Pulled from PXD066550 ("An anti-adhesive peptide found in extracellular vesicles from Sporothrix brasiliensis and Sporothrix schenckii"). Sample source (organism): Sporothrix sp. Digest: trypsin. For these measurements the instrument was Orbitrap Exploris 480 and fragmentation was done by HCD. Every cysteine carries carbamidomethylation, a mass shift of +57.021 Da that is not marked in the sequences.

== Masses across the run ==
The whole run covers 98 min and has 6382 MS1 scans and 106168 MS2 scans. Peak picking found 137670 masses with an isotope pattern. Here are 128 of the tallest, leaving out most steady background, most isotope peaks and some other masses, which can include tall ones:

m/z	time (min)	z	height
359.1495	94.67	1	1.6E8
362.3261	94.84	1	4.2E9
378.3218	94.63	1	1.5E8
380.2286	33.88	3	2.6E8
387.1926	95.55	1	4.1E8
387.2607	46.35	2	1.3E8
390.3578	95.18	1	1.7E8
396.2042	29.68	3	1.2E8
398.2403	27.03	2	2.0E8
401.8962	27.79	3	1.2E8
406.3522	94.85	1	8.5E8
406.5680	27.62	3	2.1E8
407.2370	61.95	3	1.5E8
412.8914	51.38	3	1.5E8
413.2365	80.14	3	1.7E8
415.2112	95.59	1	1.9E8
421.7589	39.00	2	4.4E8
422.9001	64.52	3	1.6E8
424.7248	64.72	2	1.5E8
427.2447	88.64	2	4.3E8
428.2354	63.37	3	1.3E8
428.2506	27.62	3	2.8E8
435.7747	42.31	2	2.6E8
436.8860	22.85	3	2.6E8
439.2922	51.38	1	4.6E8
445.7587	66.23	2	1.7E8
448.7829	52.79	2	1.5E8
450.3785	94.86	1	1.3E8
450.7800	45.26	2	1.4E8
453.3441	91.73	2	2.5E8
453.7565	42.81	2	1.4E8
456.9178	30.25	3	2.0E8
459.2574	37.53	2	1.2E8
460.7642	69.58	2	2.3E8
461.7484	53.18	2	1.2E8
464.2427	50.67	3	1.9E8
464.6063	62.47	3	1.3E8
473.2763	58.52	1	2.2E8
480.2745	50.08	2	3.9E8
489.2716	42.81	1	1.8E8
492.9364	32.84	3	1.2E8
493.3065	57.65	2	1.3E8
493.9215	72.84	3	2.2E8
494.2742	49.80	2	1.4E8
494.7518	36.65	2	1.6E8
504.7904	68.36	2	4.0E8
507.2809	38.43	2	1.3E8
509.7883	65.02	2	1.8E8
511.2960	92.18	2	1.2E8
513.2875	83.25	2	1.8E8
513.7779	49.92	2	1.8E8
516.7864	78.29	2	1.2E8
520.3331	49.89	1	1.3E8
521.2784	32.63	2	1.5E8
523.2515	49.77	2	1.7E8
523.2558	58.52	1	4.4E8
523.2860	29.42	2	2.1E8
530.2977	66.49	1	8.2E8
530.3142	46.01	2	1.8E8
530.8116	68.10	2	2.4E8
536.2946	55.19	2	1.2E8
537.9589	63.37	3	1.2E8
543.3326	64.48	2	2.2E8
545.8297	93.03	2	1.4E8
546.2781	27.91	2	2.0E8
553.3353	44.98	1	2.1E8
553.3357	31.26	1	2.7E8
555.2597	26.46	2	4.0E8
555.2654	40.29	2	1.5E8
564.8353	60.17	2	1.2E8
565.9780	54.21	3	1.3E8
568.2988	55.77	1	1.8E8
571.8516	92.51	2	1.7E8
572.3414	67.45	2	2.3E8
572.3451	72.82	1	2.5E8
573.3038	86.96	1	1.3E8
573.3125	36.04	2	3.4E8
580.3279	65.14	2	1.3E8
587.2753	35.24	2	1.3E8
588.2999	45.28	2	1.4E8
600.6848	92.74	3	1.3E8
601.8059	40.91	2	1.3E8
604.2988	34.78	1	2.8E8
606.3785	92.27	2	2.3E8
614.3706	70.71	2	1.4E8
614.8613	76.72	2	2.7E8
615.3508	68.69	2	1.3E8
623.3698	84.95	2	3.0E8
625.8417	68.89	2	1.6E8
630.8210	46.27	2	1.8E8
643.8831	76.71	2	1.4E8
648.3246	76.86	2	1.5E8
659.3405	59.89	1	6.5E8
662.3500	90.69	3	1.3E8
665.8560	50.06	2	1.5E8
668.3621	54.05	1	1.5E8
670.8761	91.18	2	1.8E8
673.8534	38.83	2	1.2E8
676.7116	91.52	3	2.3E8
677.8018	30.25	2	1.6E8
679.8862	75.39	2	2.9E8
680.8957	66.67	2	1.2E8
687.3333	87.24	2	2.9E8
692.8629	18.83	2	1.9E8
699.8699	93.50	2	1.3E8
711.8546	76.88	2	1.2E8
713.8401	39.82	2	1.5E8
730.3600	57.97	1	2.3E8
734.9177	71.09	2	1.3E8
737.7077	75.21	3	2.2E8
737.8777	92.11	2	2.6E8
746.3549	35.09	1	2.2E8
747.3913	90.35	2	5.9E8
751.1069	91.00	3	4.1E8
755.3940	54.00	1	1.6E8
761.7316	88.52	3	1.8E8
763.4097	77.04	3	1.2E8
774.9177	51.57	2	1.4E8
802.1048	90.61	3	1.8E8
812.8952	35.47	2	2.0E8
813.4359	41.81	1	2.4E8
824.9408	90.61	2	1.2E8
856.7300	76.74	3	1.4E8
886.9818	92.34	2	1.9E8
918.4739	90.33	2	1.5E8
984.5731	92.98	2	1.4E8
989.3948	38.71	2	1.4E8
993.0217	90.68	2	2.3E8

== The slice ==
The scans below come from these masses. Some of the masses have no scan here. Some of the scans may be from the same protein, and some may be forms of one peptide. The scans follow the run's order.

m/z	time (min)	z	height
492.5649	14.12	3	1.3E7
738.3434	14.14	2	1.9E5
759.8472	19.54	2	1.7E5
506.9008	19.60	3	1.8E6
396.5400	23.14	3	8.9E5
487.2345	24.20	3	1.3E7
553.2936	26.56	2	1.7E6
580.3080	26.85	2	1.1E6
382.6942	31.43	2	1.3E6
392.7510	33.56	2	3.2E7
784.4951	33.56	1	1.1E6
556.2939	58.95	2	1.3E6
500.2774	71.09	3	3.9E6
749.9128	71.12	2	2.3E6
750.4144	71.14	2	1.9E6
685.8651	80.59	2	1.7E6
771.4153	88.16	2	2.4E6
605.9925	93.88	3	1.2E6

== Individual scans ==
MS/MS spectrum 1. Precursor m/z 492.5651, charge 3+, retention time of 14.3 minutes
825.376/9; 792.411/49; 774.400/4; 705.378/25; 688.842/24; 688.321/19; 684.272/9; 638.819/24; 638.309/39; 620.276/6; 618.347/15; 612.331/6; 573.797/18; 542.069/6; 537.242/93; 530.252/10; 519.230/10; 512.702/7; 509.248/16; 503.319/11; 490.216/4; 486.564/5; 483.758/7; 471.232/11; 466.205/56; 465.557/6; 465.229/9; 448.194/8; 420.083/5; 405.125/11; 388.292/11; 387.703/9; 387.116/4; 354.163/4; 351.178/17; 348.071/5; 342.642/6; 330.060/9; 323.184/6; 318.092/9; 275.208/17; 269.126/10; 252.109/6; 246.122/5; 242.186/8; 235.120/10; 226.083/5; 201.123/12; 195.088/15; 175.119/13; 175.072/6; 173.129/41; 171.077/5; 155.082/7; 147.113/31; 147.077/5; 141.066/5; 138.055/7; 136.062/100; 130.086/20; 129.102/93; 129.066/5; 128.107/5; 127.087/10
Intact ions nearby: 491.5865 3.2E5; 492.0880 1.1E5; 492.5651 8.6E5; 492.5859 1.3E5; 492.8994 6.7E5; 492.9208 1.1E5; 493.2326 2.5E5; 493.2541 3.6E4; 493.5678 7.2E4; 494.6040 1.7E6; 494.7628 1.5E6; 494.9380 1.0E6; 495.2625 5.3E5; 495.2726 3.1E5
Explained peaks:
147.113,y1
275.208,y2
388.292,y3
503.319,y4
618.347,y5
705.378,y6
792.411,y7
195.088,b2
252.109,b3
351.178,b4
466.205,b5
537.242,b6
269.126,b6^2
684.272,b7
342.642,b7^2
129.102,y1-H2O
130.086,y1-NH3
774.400,y7-H2O
387.703,y7-H2O^2
448.194,b5-H2O
519.230,b6-H2O
620.276,b7-CH4SO
323.184,a4
509.248,a6
471.232,precursor-CH4SO^3
486.564,precursor-H2O^3
147.077,int(SS-CO)
175.072,int(SS)
242.186,int(LK)
318.092,int(SDD)
405.125,int(SSDD)
Interpretation: HGGVDAM(ox)SSDDLKK
Est. probability: 99%
Source protein: Ribosomal protein (RPL10A, A0ABP0AR91, Sporothrix eucalyptigena)

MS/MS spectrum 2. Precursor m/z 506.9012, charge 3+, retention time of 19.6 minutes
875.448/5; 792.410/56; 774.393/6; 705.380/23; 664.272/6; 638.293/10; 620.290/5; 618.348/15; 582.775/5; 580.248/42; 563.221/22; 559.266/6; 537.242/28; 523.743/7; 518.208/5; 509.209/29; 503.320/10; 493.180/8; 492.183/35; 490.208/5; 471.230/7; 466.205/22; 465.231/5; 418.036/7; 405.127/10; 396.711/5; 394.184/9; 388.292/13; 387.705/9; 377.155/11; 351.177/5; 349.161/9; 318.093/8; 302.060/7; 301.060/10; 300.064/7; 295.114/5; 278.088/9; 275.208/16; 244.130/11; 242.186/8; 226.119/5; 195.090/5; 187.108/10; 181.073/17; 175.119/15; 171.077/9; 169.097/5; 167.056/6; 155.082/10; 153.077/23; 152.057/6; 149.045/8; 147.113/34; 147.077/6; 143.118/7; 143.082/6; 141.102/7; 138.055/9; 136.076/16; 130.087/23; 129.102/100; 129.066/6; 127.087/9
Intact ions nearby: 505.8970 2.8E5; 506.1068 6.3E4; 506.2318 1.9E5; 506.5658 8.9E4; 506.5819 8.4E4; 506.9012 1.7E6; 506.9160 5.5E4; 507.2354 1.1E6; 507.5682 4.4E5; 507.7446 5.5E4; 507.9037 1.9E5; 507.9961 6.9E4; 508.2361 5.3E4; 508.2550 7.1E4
Compared with scan 1, this peptide measures about 43.01 Da heavier. Shared peaks include scan 1's y1, y2, y3, y4, y5, y6 and y7. Shifted by that mass: scan 1's b3 to 295.114, b4 to 394.184, b5 to 509.209, b6 to 580.248.
Explained peaks:
147.113,y1
275.208,y2
388.292,y3
503.320,y4
618.348,y5
705.380,y6
792.410,y7
396.711,y7^2
181.073,b1
295.114,b3
394.184,b4
509.209,b5
580.248,b6
129.102,y1-H2O
130.087,y1-NH3
774.393,y7-H2O
387.705,y7-H2O^2
875.448,y8-CH4SO
153.077,a1
318.093,int(SDD)
405.127,int(SSDD)
Interpretation: (carb)-HGGVDAM(ox)SSDDLKK
Est. probability: 90%
Source protein: Ribosomal protein (RPL10A, A0ABP0AR91, Sporothrix eucalyptigena)

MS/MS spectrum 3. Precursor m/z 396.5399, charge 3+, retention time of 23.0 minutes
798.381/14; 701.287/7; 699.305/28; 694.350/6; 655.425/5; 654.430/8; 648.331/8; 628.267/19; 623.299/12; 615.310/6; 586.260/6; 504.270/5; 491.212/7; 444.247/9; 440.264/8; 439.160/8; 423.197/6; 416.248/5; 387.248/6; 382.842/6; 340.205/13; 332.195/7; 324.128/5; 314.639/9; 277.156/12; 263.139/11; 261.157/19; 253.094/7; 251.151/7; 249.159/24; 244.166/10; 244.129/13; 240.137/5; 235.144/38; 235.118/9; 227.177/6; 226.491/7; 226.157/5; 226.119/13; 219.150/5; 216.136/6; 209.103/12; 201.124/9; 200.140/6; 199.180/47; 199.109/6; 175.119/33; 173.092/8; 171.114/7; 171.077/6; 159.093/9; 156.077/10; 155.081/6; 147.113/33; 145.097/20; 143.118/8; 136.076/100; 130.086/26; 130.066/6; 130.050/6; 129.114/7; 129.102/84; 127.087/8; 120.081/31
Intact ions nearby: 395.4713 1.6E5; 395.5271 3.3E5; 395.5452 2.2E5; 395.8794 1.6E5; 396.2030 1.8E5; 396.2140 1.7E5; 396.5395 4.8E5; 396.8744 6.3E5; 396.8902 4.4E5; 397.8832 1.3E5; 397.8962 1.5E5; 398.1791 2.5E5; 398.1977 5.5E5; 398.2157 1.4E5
Explained peaks:
147.113,y1
261.157,y2
491.212,y4
628.267,y5
314.639,y5^2
699.305,y6
798.381,y7
227.177,b2
129.102,y1-H2O
130.086,y1-NH3
244.129,y2-NH3
340.205,b6-H2O^2
199.180,a2
324.128,int(AHD)
423.197,int(VAHD)
439.160,int(AHDD)
136.076,imm Y
Interpretation: IIYVAHDDNK
Est. probability: 99%
Source protein: Proteasome subunit alpha type (PRE10_2, A0ABP0CFT9, Sporothrix eucalyptigena)

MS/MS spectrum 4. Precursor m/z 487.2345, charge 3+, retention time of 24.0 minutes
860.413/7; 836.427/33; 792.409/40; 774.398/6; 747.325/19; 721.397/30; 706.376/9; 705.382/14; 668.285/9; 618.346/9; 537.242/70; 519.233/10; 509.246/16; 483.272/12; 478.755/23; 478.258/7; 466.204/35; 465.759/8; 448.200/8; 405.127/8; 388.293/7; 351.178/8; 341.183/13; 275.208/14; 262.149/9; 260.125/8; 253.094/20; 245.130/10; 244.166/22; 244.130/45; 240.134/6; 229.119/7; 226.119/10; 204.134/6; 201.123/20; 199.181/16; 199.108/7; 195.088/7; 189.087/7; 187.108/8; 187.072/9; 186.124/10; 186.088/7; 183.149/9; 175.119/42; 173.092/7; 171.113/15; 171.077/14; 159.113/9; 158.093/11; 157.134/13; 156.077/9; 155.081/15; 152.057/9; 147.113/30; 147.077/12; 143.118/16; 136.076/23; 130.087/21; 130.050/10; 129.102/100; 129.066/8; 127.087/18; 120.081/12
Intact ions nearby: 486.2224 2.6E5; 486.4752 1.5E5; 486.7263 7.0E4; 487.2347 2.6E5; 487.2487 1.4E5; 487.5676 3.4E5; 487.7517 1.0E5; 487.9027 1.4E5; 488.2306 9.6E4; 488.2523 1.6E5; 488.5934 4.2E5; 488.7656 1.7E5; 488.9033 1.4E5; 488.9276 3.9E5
Against scan 1, this peptide measures about 15.99 Da lighter. Shared peaks include that scan's b5, b6, y1, y2, y3, y5, y6 and y7. Moved by the same mass: that scan's b7 to 668.285.
Explained peaks:
147.113,y1
275.208,y2
388.293,y3
618.346,y5
705.382,y6
792.409,y7
195.088,b2
351.178,b4
466.204,b5
537.242,b6
668.285,b7
129.102,y1-H2O
130.087,y1-NH3
774.398,y7-H2O
519.233,b6-H2O
509.246,a6
405.127,int(SSDD)
Interpretation: HGGVDAMSSDDLKK
Est. probability: 99%
Source protein: Ribosomal protein (RPL10A, A0ABP0AR91, Sporothrix eucalyptigena)

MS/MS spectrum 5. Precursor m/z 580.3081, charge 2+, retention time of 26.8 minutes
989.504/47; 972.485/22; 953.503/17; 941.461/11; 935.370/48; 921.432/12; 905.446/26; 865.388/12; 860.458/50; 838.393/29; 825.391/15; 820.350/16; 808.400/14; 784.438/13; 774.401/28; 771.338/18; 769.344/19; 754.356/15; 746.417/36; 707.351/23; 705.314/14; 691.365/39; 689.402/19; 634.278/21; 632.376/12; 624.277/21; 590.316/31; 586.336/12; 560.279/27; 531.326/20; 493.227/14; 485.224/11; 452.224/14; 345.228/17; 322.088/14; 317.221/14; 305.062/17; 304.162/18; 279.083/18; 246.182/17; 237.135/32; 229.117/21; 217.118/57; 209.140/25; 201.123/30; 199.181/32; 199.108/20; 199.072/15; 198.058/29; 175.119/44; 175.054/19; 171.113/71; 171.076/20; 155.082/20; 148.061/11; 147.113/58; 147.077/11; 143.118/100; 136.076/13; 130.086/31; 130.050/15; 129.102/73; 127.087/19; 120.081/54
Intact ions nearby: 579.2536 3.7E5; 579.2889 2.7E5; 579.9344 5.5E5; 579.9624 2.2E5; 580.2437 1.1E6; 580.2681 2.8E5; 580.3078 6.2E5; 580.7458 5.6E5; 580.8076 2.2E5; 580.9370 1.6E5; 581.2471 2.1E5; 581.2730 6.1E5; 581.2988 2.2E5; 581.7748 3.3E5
Explained peaks:
175.119,y1
345.228,y3
531.326,y5
632.376,y6
689.402,y7
746.417,y8
860.458,y9
989.504,y10
171.113,b2
972.485,y10-NH3
143.118,a2
Interpretation: AVENGGTSVGIR
Est. probability: 99%
Source protein: Proteasome subunit alpha type (PRE10_2, A0ABP0CFT9, Sporothrix eucalyptigena)
Probably co-isolated: LLDDASAGDER (2+, m/z 581.27): y2 304.162, y6 634.278, y7 705.314, y8 820.350, y9 935.370

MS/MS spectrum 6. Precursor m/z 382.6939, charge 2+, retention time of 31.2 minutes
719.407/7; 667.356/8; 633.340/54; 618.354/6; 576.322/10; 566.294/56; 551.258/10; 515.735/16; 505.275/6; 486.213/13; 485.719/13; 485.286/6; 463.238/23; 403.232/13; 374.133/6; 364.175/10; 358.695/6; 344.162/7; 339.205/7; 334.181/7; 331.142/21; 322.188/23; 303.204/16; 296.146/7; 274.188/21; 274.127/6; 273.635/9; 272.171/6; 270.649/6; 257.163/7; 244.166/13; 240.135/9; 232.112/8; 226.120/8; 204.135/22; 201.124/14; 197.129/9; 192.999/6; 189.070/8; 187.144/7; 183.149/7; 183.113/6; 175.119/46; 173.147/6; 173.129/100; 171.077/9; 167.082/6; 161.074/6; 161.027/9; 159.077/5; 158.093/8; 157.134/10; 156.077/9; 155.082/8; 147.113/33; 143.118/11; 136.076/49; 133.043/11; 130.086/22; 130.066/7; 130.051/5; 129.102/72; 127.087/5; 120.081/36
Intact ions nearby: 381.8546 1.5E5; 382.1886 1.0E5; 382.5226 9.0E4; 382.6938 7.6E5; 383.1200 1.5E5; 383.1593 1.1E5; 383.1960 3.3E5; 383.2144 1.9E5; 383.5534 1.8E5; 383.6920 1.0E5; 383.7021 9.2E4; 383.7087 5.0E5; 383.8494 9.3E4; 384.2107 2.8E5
Explained peaks:
147.113,y1
204.135,y2
303.204,y3
463.238,y4
576.322,y5
633.340,y6
189.070,b2
129.102,y1-H2O
130.086,y1-NH3
161.074,a2
133.043,imm C(cam)
Interpretation: MGLCVGK
Est. probability: 50%
Other contenders: MGICVGK (50%)
I/L variants: identical fragment masses.
Source protein: CFEM domain-containing protein (SEUCBS140593_003103, A0ABP0BC73, Sporothrix eucalyptigena)

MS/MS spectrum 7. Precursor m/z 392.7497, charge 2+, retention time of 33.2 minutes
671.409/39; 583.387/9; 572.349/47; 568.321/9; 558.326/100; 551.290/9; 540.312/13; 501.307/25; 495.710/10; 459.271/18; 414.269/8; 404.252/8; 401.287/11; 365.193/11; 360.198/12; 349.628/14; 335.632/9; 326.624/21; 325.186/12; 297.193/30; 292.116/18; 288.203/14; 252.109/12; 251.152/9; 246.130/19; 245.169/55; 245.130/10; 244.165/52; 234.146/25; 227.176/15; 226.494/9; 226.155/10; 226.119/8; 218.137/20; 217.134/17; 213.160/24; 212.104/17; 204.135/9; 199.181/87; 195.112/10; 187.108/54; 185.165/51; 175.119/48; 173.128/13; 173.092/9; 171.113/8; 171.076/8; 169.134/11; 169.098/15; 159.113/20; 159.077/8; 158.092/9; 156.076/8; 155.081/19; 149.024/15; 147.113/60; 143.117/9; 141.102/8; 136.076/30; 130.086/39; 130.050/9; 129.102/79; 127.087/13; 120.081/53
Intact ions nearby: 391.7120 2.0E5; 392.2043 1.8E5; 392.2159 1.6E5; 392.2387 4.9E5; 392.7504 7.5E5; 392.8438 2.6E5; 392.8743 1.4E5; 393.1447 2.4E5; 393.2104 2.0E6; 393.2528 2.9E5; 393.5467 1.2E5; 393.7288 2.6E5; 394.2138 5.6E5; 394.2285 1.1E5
Explained peaks:
147.113,y1
234.146,y2
404.252,y4
501.307,y5
251.152,y5^2
558.326,y6
671.409,y7
227.176,b2
129.102,y1-H2O
130.086,y1-NH3
540.312,y6-H2O
199.181,a2
212.104,int(GPG)
325.186,int(LGPG)
Interpretation: ILGPGLSK
Est. probability: 99%
Source protein: Ribosomal protein (RPL10A, A0ABP0AR91, Sporothrix eucalyptigena)

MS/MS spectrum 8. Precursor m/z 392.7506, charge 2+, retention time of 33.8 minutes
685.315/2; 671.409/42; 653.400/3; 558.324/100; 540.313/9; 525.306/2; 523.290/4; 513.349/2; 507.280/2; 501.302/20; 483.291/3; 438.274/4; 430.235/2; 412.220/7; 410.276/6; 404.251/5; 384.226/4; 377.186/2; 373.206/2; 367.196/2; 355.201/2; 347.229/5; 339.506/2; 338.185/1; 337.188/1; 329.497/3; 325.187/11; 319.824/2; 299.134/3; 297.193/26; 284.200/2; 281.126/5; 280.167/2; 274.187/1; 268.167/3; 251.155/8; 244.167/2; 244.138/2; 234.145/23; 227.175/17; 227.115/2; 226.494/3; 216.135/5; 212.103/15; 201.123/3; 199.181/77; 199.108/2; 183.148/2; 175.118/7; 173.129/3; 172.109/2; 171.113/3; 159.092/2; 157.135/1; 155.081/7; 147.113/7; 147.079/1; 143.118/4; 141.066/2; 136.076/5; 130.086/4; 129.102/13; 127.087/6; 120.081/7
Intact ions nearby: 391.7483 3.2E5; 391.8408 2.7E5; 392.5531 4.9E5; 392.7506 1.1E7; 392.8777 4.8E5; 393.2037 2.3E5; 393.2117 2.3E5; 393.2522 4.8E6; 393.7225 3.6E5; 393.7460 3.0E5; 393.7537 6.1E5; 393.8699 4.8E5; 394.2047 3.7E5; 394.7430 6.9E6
Same precursor as scan 7. Recurring here: scan 7's b2, y1, y2, y4, y5, y5^2, y6 and y7.
Explained peaks:
147.113,y1
234.145,y2
347.229,y3
404.251,y4
501.302,y5
251.155,y5^2
558.324,y6
671.409,y7
227.175,b2
284.200,b3
438.274,b5
129.102,y1-H2O
130.086,y1-NH3
216.135,y2-H2O
483.291,y5-H2O
540.313,y6-H2O
653.400,y7-H2O
199.181,a2
410.276,a5
127.087,int(GP-CO)
143.118,int(LG-CO)
155.081,int(GP)
171.113,int(LG)
173.129,int(LS-CO)
201.123,int(LS)
212.103,int(GPG)
268.167,int(LGP)
325.187,int(LGPG)
Interpretation: ILGPGLSK
Est. probability: 99%
Source protein: Ribosomal protein (RPL10A, A0ABP0AR91, Sporothrix eucalyptigena)

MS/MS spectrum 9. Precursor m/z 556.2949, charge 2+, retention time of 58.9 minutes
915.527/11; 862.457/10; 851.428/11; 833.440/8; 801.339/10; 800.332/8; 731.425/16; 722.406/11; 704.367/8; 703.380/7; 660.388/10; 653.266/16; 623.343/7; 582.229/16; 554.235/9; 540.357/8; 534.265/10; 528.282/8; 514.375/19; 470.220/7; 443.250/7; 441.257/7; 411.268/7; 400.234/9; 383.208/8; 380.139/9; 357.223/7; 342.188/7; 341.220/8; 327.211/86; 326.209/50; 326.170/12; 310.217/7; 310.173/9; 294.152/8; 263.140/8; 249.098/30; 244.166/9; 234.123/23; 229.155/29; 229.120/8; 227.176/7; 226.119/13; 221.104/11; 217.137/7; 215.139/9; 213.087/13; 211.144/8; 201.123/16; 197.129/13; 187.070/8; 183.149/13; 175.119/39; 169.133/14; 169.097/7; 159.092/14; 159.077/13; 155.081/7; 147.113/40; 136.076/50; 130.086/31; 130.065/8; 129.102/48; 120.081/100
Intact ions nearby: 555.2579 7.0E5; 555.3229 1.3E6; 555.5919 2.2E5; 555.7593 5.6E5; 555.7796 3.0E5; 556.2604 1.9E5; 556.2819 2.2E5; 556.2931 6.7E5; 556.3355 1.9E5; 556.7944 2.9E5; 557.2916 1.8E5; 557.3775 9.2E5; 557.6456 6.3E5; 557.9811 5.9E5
Explained peaks:
147.113,y1
623.343,y5
722.406,y6
129.102,y1-H2O
130.086,y1-NH3
833.440,y7-NH3
234.123,a2
120.081,imm F
136.076,imm Y
Interpretation: NFQVEYAIK
Est. probability: 90%
Source protein: Proteasome subunit alpha type (PRE10_2, A0ABP0CFT9, Sporothrix eucalyptigena)

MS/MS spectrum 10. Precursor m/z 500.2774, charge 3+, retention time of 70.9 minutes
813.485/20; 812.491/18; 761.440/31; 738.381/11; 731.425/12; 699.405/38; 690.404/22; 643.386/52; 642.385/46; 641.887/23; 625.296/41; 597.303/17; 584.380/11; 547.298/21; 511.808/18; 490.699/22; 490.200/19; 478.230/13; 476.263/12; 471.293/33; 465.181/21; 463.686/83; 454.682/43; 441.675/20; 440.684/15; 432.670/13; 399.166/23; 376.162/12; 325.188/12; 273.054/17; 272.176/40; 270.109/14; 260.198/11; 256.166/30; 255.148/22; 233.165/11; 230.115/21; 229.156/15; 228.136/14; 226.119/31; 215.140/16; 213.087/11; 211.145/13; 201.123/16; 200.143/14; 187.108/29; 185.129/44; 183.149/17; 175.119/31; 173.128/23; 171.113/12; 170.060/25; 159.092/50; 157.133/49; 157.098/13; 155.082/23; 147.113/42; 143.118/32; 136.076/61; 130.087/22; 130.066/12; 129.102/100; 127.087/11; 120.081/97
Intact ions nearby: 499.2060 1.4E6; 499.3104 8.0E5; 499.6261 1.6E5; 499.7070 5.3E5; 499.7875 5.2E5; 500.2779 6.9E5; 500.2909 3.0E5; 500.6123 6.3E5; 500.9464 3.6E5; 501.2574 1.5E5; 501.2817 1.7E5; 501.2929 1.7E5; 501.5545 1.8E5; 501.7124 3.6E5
Explained peaks:
147.113,y1
260.198,y2
690.404,y6
761.440,y7
478.230,b4
625.296,b5
738.381,b6
129.102,y1-H2O
130.087,y1-NH3
229.156,y4-NH3^2
597.303,a5
120.081,imm F
136.076,imm Y
Interpretation: KYDAFIASETLIK
Est. probability: 99%
Source protein: Ribosomal protein (RPL10A, A0ABP0AR91, Sporothrix eucalyptigena)

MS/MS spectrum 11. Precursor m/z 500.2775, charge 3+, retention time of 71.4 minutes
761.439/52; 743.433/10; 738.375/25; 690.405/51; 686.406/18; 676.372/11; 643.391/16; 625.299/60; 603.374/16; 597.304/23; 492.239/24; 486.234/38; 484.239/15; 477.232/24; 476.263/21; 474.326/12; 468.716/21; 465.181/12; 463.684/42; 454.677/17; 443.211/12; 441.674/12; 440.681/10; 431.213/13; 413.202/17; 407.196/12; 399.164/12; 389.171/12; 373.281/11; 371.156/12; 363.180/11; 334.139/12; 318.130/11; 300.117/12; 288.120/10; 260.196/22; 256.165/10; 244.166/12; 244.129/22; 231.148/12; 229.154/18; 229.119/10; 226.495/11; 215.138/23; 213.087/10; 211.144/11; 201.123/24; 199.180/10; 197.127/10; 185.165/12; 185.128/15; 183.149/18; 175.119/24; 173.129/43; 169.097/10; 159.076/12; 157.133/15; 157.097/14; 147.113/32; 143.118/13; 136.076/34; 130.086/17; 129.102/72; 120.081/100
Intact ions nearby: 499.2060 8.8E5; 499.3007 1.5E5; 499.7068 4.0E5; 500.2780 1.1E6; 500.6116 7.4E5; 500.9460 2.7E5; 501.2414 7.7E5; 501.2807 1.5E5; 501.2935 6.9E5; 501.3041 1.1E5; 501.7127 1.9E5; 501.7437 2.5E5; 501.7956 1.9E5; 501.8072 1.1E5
The same precursor as scan 10. The peaks in common include that scan's b5, b6, y1, y2, y6 and y7.
Explained peaks:
147.113,y1
260.196,y2
373.281,y3
474.326,y4
603.374,y5
690.405,y6
761.439,y7
407.196,b3
625.299,b5
738.375,b6
129.102,y1-H2O
130.086,y1-NH3
229.154,y4-NH3^2
743.433,y7-H2O
597.304,a5
288.120,int(ASE)
300.117,int(SET-H2O)
318.130,int(SET)
334.139,int(DAF)
389.171,int(ASET)
431.213,int(SETL)
120.081,imm F
136.076,imm Y
Interpretation: KYDAFIASETLIK
Est. probability: 99%
Source protein: Ribosomal protein (RPL10A, A0ABP0AR91, Sporothrix eucalyptigena)

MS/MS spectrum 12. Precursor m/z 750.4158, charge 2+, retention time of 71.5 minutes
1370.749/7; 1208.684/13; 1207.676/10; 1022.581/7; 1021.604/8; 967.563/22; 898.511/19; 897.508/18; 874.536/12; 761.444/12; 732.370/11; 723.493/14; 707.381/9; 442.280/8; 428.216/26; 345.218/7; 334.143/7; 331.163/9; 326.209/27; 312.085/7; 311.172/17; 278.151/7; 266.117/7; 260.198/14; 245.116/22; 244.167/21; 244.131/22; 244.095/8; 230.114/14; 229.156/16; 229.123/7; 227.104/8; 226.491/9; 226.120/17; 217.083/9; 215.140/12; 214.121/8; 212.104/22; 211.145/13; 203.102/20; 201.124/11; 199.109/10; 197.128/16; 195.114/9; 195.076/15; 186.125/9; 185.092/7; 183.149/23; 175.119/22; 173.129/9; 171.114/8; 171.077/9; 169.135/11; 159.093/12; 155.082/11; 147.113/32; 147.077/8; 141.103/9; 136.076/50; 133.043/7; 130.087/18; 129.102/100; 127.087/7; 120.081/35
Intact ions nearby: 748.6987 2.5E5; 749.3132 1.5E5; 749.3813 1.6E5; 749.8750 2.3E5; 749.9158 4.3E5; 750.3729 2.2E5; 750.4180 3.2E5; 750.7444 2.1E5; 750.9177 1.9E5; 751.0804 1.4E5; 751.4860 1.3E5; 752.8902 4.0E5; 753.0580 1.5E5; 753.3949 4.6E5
Explained peaks:
147.113,y1
260.198,y2
761.444,y7
874.536,y8
1021.604,y9
1207.676,y11
1370.749,y12
129.102,y1-H2O
130.087,y1-NH3
120.081,imm F
136.076,imm Y
1208.684,y11 iso1
Interpretation: KYDAFIASETLIK selected as M+1
Est. probability: 90%
Source protein: Ribosomal protein (RPL10A, A0ABP0AR91, Sporothrix eucalyptigena)

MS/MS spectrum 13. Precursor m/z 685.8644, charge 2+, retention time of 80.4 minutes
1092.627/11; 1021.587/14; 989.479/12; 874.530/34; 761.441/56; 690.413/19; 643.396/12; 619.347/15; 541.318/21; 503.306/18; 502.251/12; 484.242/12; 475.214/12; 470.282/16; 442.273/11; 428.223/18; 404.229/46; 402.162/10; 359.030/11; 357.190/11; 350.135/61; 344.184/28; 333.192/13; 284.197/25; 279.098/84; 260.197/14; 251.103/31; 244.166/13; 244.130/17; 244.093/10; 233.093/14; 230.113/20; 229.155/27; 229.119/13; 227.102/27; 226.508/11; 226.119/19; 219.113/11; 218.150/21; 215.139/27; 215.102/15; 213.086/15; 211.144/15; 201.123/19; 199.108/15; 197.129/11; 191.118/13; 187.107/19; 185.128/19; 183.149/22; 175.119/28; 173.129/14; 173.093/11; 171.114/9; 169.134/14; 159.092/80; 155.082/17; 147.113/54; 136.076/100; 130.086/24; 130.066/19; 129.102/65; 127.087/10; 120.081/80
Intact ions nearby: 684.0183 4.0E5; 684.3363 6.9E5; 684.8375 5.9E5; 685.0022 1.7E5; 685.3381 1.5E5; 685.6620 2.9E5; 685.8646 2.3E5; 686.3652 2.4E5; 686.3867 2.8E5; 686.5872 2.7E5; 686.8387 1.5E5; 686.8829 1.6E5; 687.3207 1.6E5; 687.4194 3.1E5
Relative to scan 10, the neutral mass is about 128.10 Da lighter. Recurring here: scan 10's y1, y2 and y7. Moved by the same mass: scan 10's b4 to 350.135 (b3 here).
Explained peaks:
147.113,y1
260.197,y2
761.441,y7
874.530,y8
1021.587,y9
1092.627,y10
279.098,b2
350.135,b3
129.102,y1-H2O
130.086,y1-NH3
251.103,a2
344.184,int(ETL)
120.081,imm F
136.076,imm Y
Interpretation: YDAFIASETLIK
Est. probability: 99%
Source protein: Ribosomal protein (RPL10A, A0ABP0AR91, Sporothrix eucalyptigena)

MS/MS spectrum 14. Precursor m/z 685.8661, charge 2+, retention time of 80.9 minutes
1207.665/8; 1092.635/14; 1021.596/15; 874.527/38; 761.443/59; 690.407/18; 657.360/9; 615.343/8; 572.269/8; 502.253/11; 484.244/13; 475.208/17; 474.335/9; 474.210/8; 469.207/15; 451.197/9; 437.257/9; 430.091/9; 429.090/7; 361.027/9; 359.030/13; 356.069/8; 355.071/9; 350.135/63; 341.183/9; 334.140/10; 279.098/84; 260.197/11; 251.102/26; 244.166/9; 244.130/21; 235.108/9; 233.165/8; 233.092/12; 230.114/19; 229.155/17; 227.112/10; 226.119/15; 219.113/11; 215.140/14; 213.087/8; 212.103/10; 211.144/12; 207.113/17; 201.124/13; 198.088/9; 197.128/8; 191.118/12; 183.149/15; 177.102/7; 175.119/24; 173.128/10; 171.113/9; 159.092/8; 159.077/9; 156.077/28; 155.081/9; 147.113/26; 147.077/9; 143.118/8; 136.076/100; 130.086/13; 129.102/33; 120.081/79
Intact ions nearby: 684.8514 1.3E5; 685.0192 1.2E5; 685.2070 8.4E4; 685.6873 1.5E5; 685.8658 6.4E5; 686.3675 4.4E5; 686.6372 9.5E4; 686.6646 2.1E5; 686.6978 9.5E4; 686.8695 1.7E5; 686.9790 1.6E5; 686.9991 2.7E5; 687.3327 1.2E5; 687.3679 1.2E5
Same precursor as scan 13. The peaks in common include that scan's b2, b3, y1, y2, y7, y8, y9 and y10.
Explained peaks:
147.113,y1
260.197,y2
474.335,y4
690.407,y6
761.443,y7
874.527,y8
1021.596,y9
1092.635,y10
1207.665,y11
279.098,b2
350.135,b3
129.102,y1-H2O
130.086,y1-NH3
251.102,a2
159.077,int(AS)
191.118,int(AF-CO)
197.128,int(TL-H2O)
215.140,int(TL)
219.113,int(AF)
334.140,int(DAF)
120.081,imm F
136.076,imm Y
Interpretation: YDAFIASETLIK
Est. probability: 99%
Source protein: Ribosomal protein (RPL10A, A0ABP0AR91, Sporothrix eucalyptigena)

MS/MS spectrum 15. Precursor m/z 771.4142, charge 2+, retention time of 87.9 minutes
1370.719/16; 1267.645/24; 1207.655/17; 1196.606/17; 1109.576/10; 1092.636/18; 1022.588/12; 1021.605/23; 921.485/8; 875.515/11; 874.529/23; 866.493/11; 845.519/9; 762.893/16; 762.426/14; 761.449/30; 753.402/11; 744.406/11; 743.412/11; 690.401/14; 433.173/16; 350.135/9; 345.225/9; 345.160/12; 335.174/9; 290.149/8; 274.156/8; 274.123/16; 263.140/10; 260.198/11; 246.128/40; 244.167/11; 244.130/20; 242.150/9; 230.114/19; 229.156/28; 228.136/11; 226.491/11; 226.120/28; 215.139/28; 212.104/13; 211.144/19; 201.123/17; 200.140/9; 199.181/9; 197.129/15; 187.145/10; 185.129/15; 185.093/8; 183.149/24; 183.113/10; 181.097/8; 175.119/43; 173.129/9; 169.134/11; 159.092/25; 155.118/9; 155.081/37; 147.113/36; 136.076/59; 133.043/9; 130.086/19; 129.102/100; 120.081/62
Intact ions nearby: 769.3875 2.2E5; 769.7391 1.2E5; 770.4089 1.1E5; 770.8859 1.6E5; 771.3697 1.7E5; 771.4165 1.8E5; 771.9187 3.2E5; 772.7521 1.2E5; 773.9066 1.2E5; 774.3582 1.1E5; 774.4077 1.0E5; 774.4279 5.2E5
Against scan 11, the neutral mass is about 43.00 Da heavier. Recurring here: that scan's y1, y2, y6 and y7.
Explained peaks:
147.113,y1
260.198,y2
690.401,y6
761.449,y7
874.529,y8
1021.605,y9
1092.636,y10
1207.655,y11
1370.719,y12
335.174,b2
129.102,y1-H2O
130.086,y1-NH3
744.406,y7-NH3
433.173,b3-NH3
762.893,precursor-NH3^2
350.135,int(YDA)
120.081,imm F
136.076,imm Y
Interpretation: (carb)-KYDAFIASETLIK
Est. probability: 50%
Other contenders: K(carb)YDAFIASETLIK (40%)
These differ only in where the modification sits.
Source protein: Ribosomal protein (RPL10A, A0ABP0AR91, Sporothrix eucalyptigena)

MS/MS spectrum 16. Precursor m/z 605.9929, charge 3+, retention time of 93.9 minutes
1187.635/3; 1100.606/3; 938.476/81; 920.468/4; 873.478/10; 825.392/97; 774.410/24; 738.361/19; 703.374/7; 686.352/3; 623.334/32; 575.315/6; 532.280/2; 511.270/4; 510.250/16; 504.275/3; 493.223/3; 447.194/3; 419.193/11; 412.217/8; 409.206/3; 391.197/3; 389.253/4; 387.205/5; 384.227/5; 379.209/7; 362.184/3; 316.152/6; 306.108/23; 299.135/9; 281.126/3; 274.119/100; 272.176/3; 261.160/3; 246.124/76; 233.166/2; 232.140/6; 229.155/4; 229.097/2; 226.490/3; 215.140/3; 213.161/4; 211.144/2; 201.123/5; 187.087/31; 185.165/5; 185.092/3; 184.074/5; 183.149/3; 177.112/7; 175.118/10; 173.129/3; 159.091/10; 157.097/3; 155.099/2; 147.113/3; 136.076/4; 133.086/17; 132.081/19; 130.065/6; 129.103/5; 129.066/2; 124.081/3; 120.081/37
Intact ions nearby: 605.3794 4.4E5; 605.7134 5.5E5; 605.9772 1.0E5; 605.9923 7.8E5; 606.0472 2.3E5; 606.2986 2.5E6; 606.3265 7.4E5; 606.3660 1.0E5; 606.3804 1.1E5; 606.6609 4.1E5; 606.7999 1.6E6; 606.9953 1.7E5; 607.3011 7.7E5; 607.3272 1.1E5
Explained peaks:
147.113,y1
379.209,y7^2
419.193,b4
532.280,b5
129.103,y1-H2O
391.197,a4
120.081,imm F
Interpretation: DGVFLVNTGRGPVLDEK
Est. probability: 45%
Source protein: D-isomer specific 2-hydroxyacid dehydrogenase NAD-binding domain-containing protein (SEUCBS140593_004642, A0ABP0BPT0, Sporothrix eucalyptigena), if the peptide is right

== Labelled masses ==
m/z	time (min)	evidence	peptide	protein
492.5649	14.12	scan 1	HGGVDAM(ox)SSDDLKK	RPL10A
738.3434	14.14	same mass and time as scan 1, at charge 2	HGGVDAM(ox)SSDDLKK	RPL10A
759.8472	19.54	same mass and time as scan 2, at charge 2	(carb)-HGGVDAM(ox)SSDDLKK	RPL10A
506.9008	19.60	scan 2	(carb)-HGGVDAM(ox)SSDDLKK	RPL10A
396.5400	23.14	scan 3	IIYVAHDDNK	Proteasome subunit alpha type (A0ABP0CFT9)
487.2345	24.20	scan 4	HGGVDAMSSDDLKK	RPL10A
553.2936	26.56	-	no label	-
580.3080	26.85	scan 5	AVENGGTSVGIR	Proteasome subunit alpha type (A0ABP0CFT9)
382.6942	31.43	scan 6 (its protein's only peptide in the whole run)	MGLCVGK (I or L uncertain)	CFEM domain-containing protein (A0ABP0BC73) (rests on one peptide)
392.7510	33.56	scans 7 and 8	ILGPGLSK	RPL10A
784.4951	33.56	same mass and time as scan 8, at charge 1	ILGPGLSK	RPL10A
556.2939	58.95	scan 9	NFQVEYAIK	Proteasome subunit alpha type (A0ABP0CFT9)
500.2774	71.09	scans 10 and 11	KYDAFIASETLIK	RPL10A
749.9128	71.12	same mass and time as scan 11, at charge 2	KYDAFIASETLIK	RPL10A
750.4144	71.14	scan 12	KYDAFIASETLIK selected as M+1	RPL10A
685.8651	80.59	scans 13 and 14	YDAFIASETLIK	RPL10A
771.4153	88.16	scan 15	(carb)-KYDAFIASETLIK (site uncertain)	RPL10A
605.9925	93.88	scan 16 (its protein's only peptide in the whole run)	DGVFLVNTGRGPVLDEK (only a guess)	D-isomer specific 2-hydroxyacid dehydrogenase NAD-binding domain-containing protein (A0ABP0BPT0), if the peptide is right (rests on one peptide)

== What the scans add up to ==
- Scans 1, 2, 4, 7, 8, 10, 11, 12, 13, 14 and 15: 4 peptides of Ribosomal protein (RPL10A, A0ABP0AR91, Sporothrix eucalyptigena). These scans cover residues 79-92, 106-118 and 123-130 of its 217 residues.
- Scans 3, 5 and 9: 3 peptides of Proteasome subunit alpha type (PRE10_2, A0ABP0CFT9, Sporothrix eucalyptigena). These scans cover residues 21-41 and 226-235 of its 294 residues.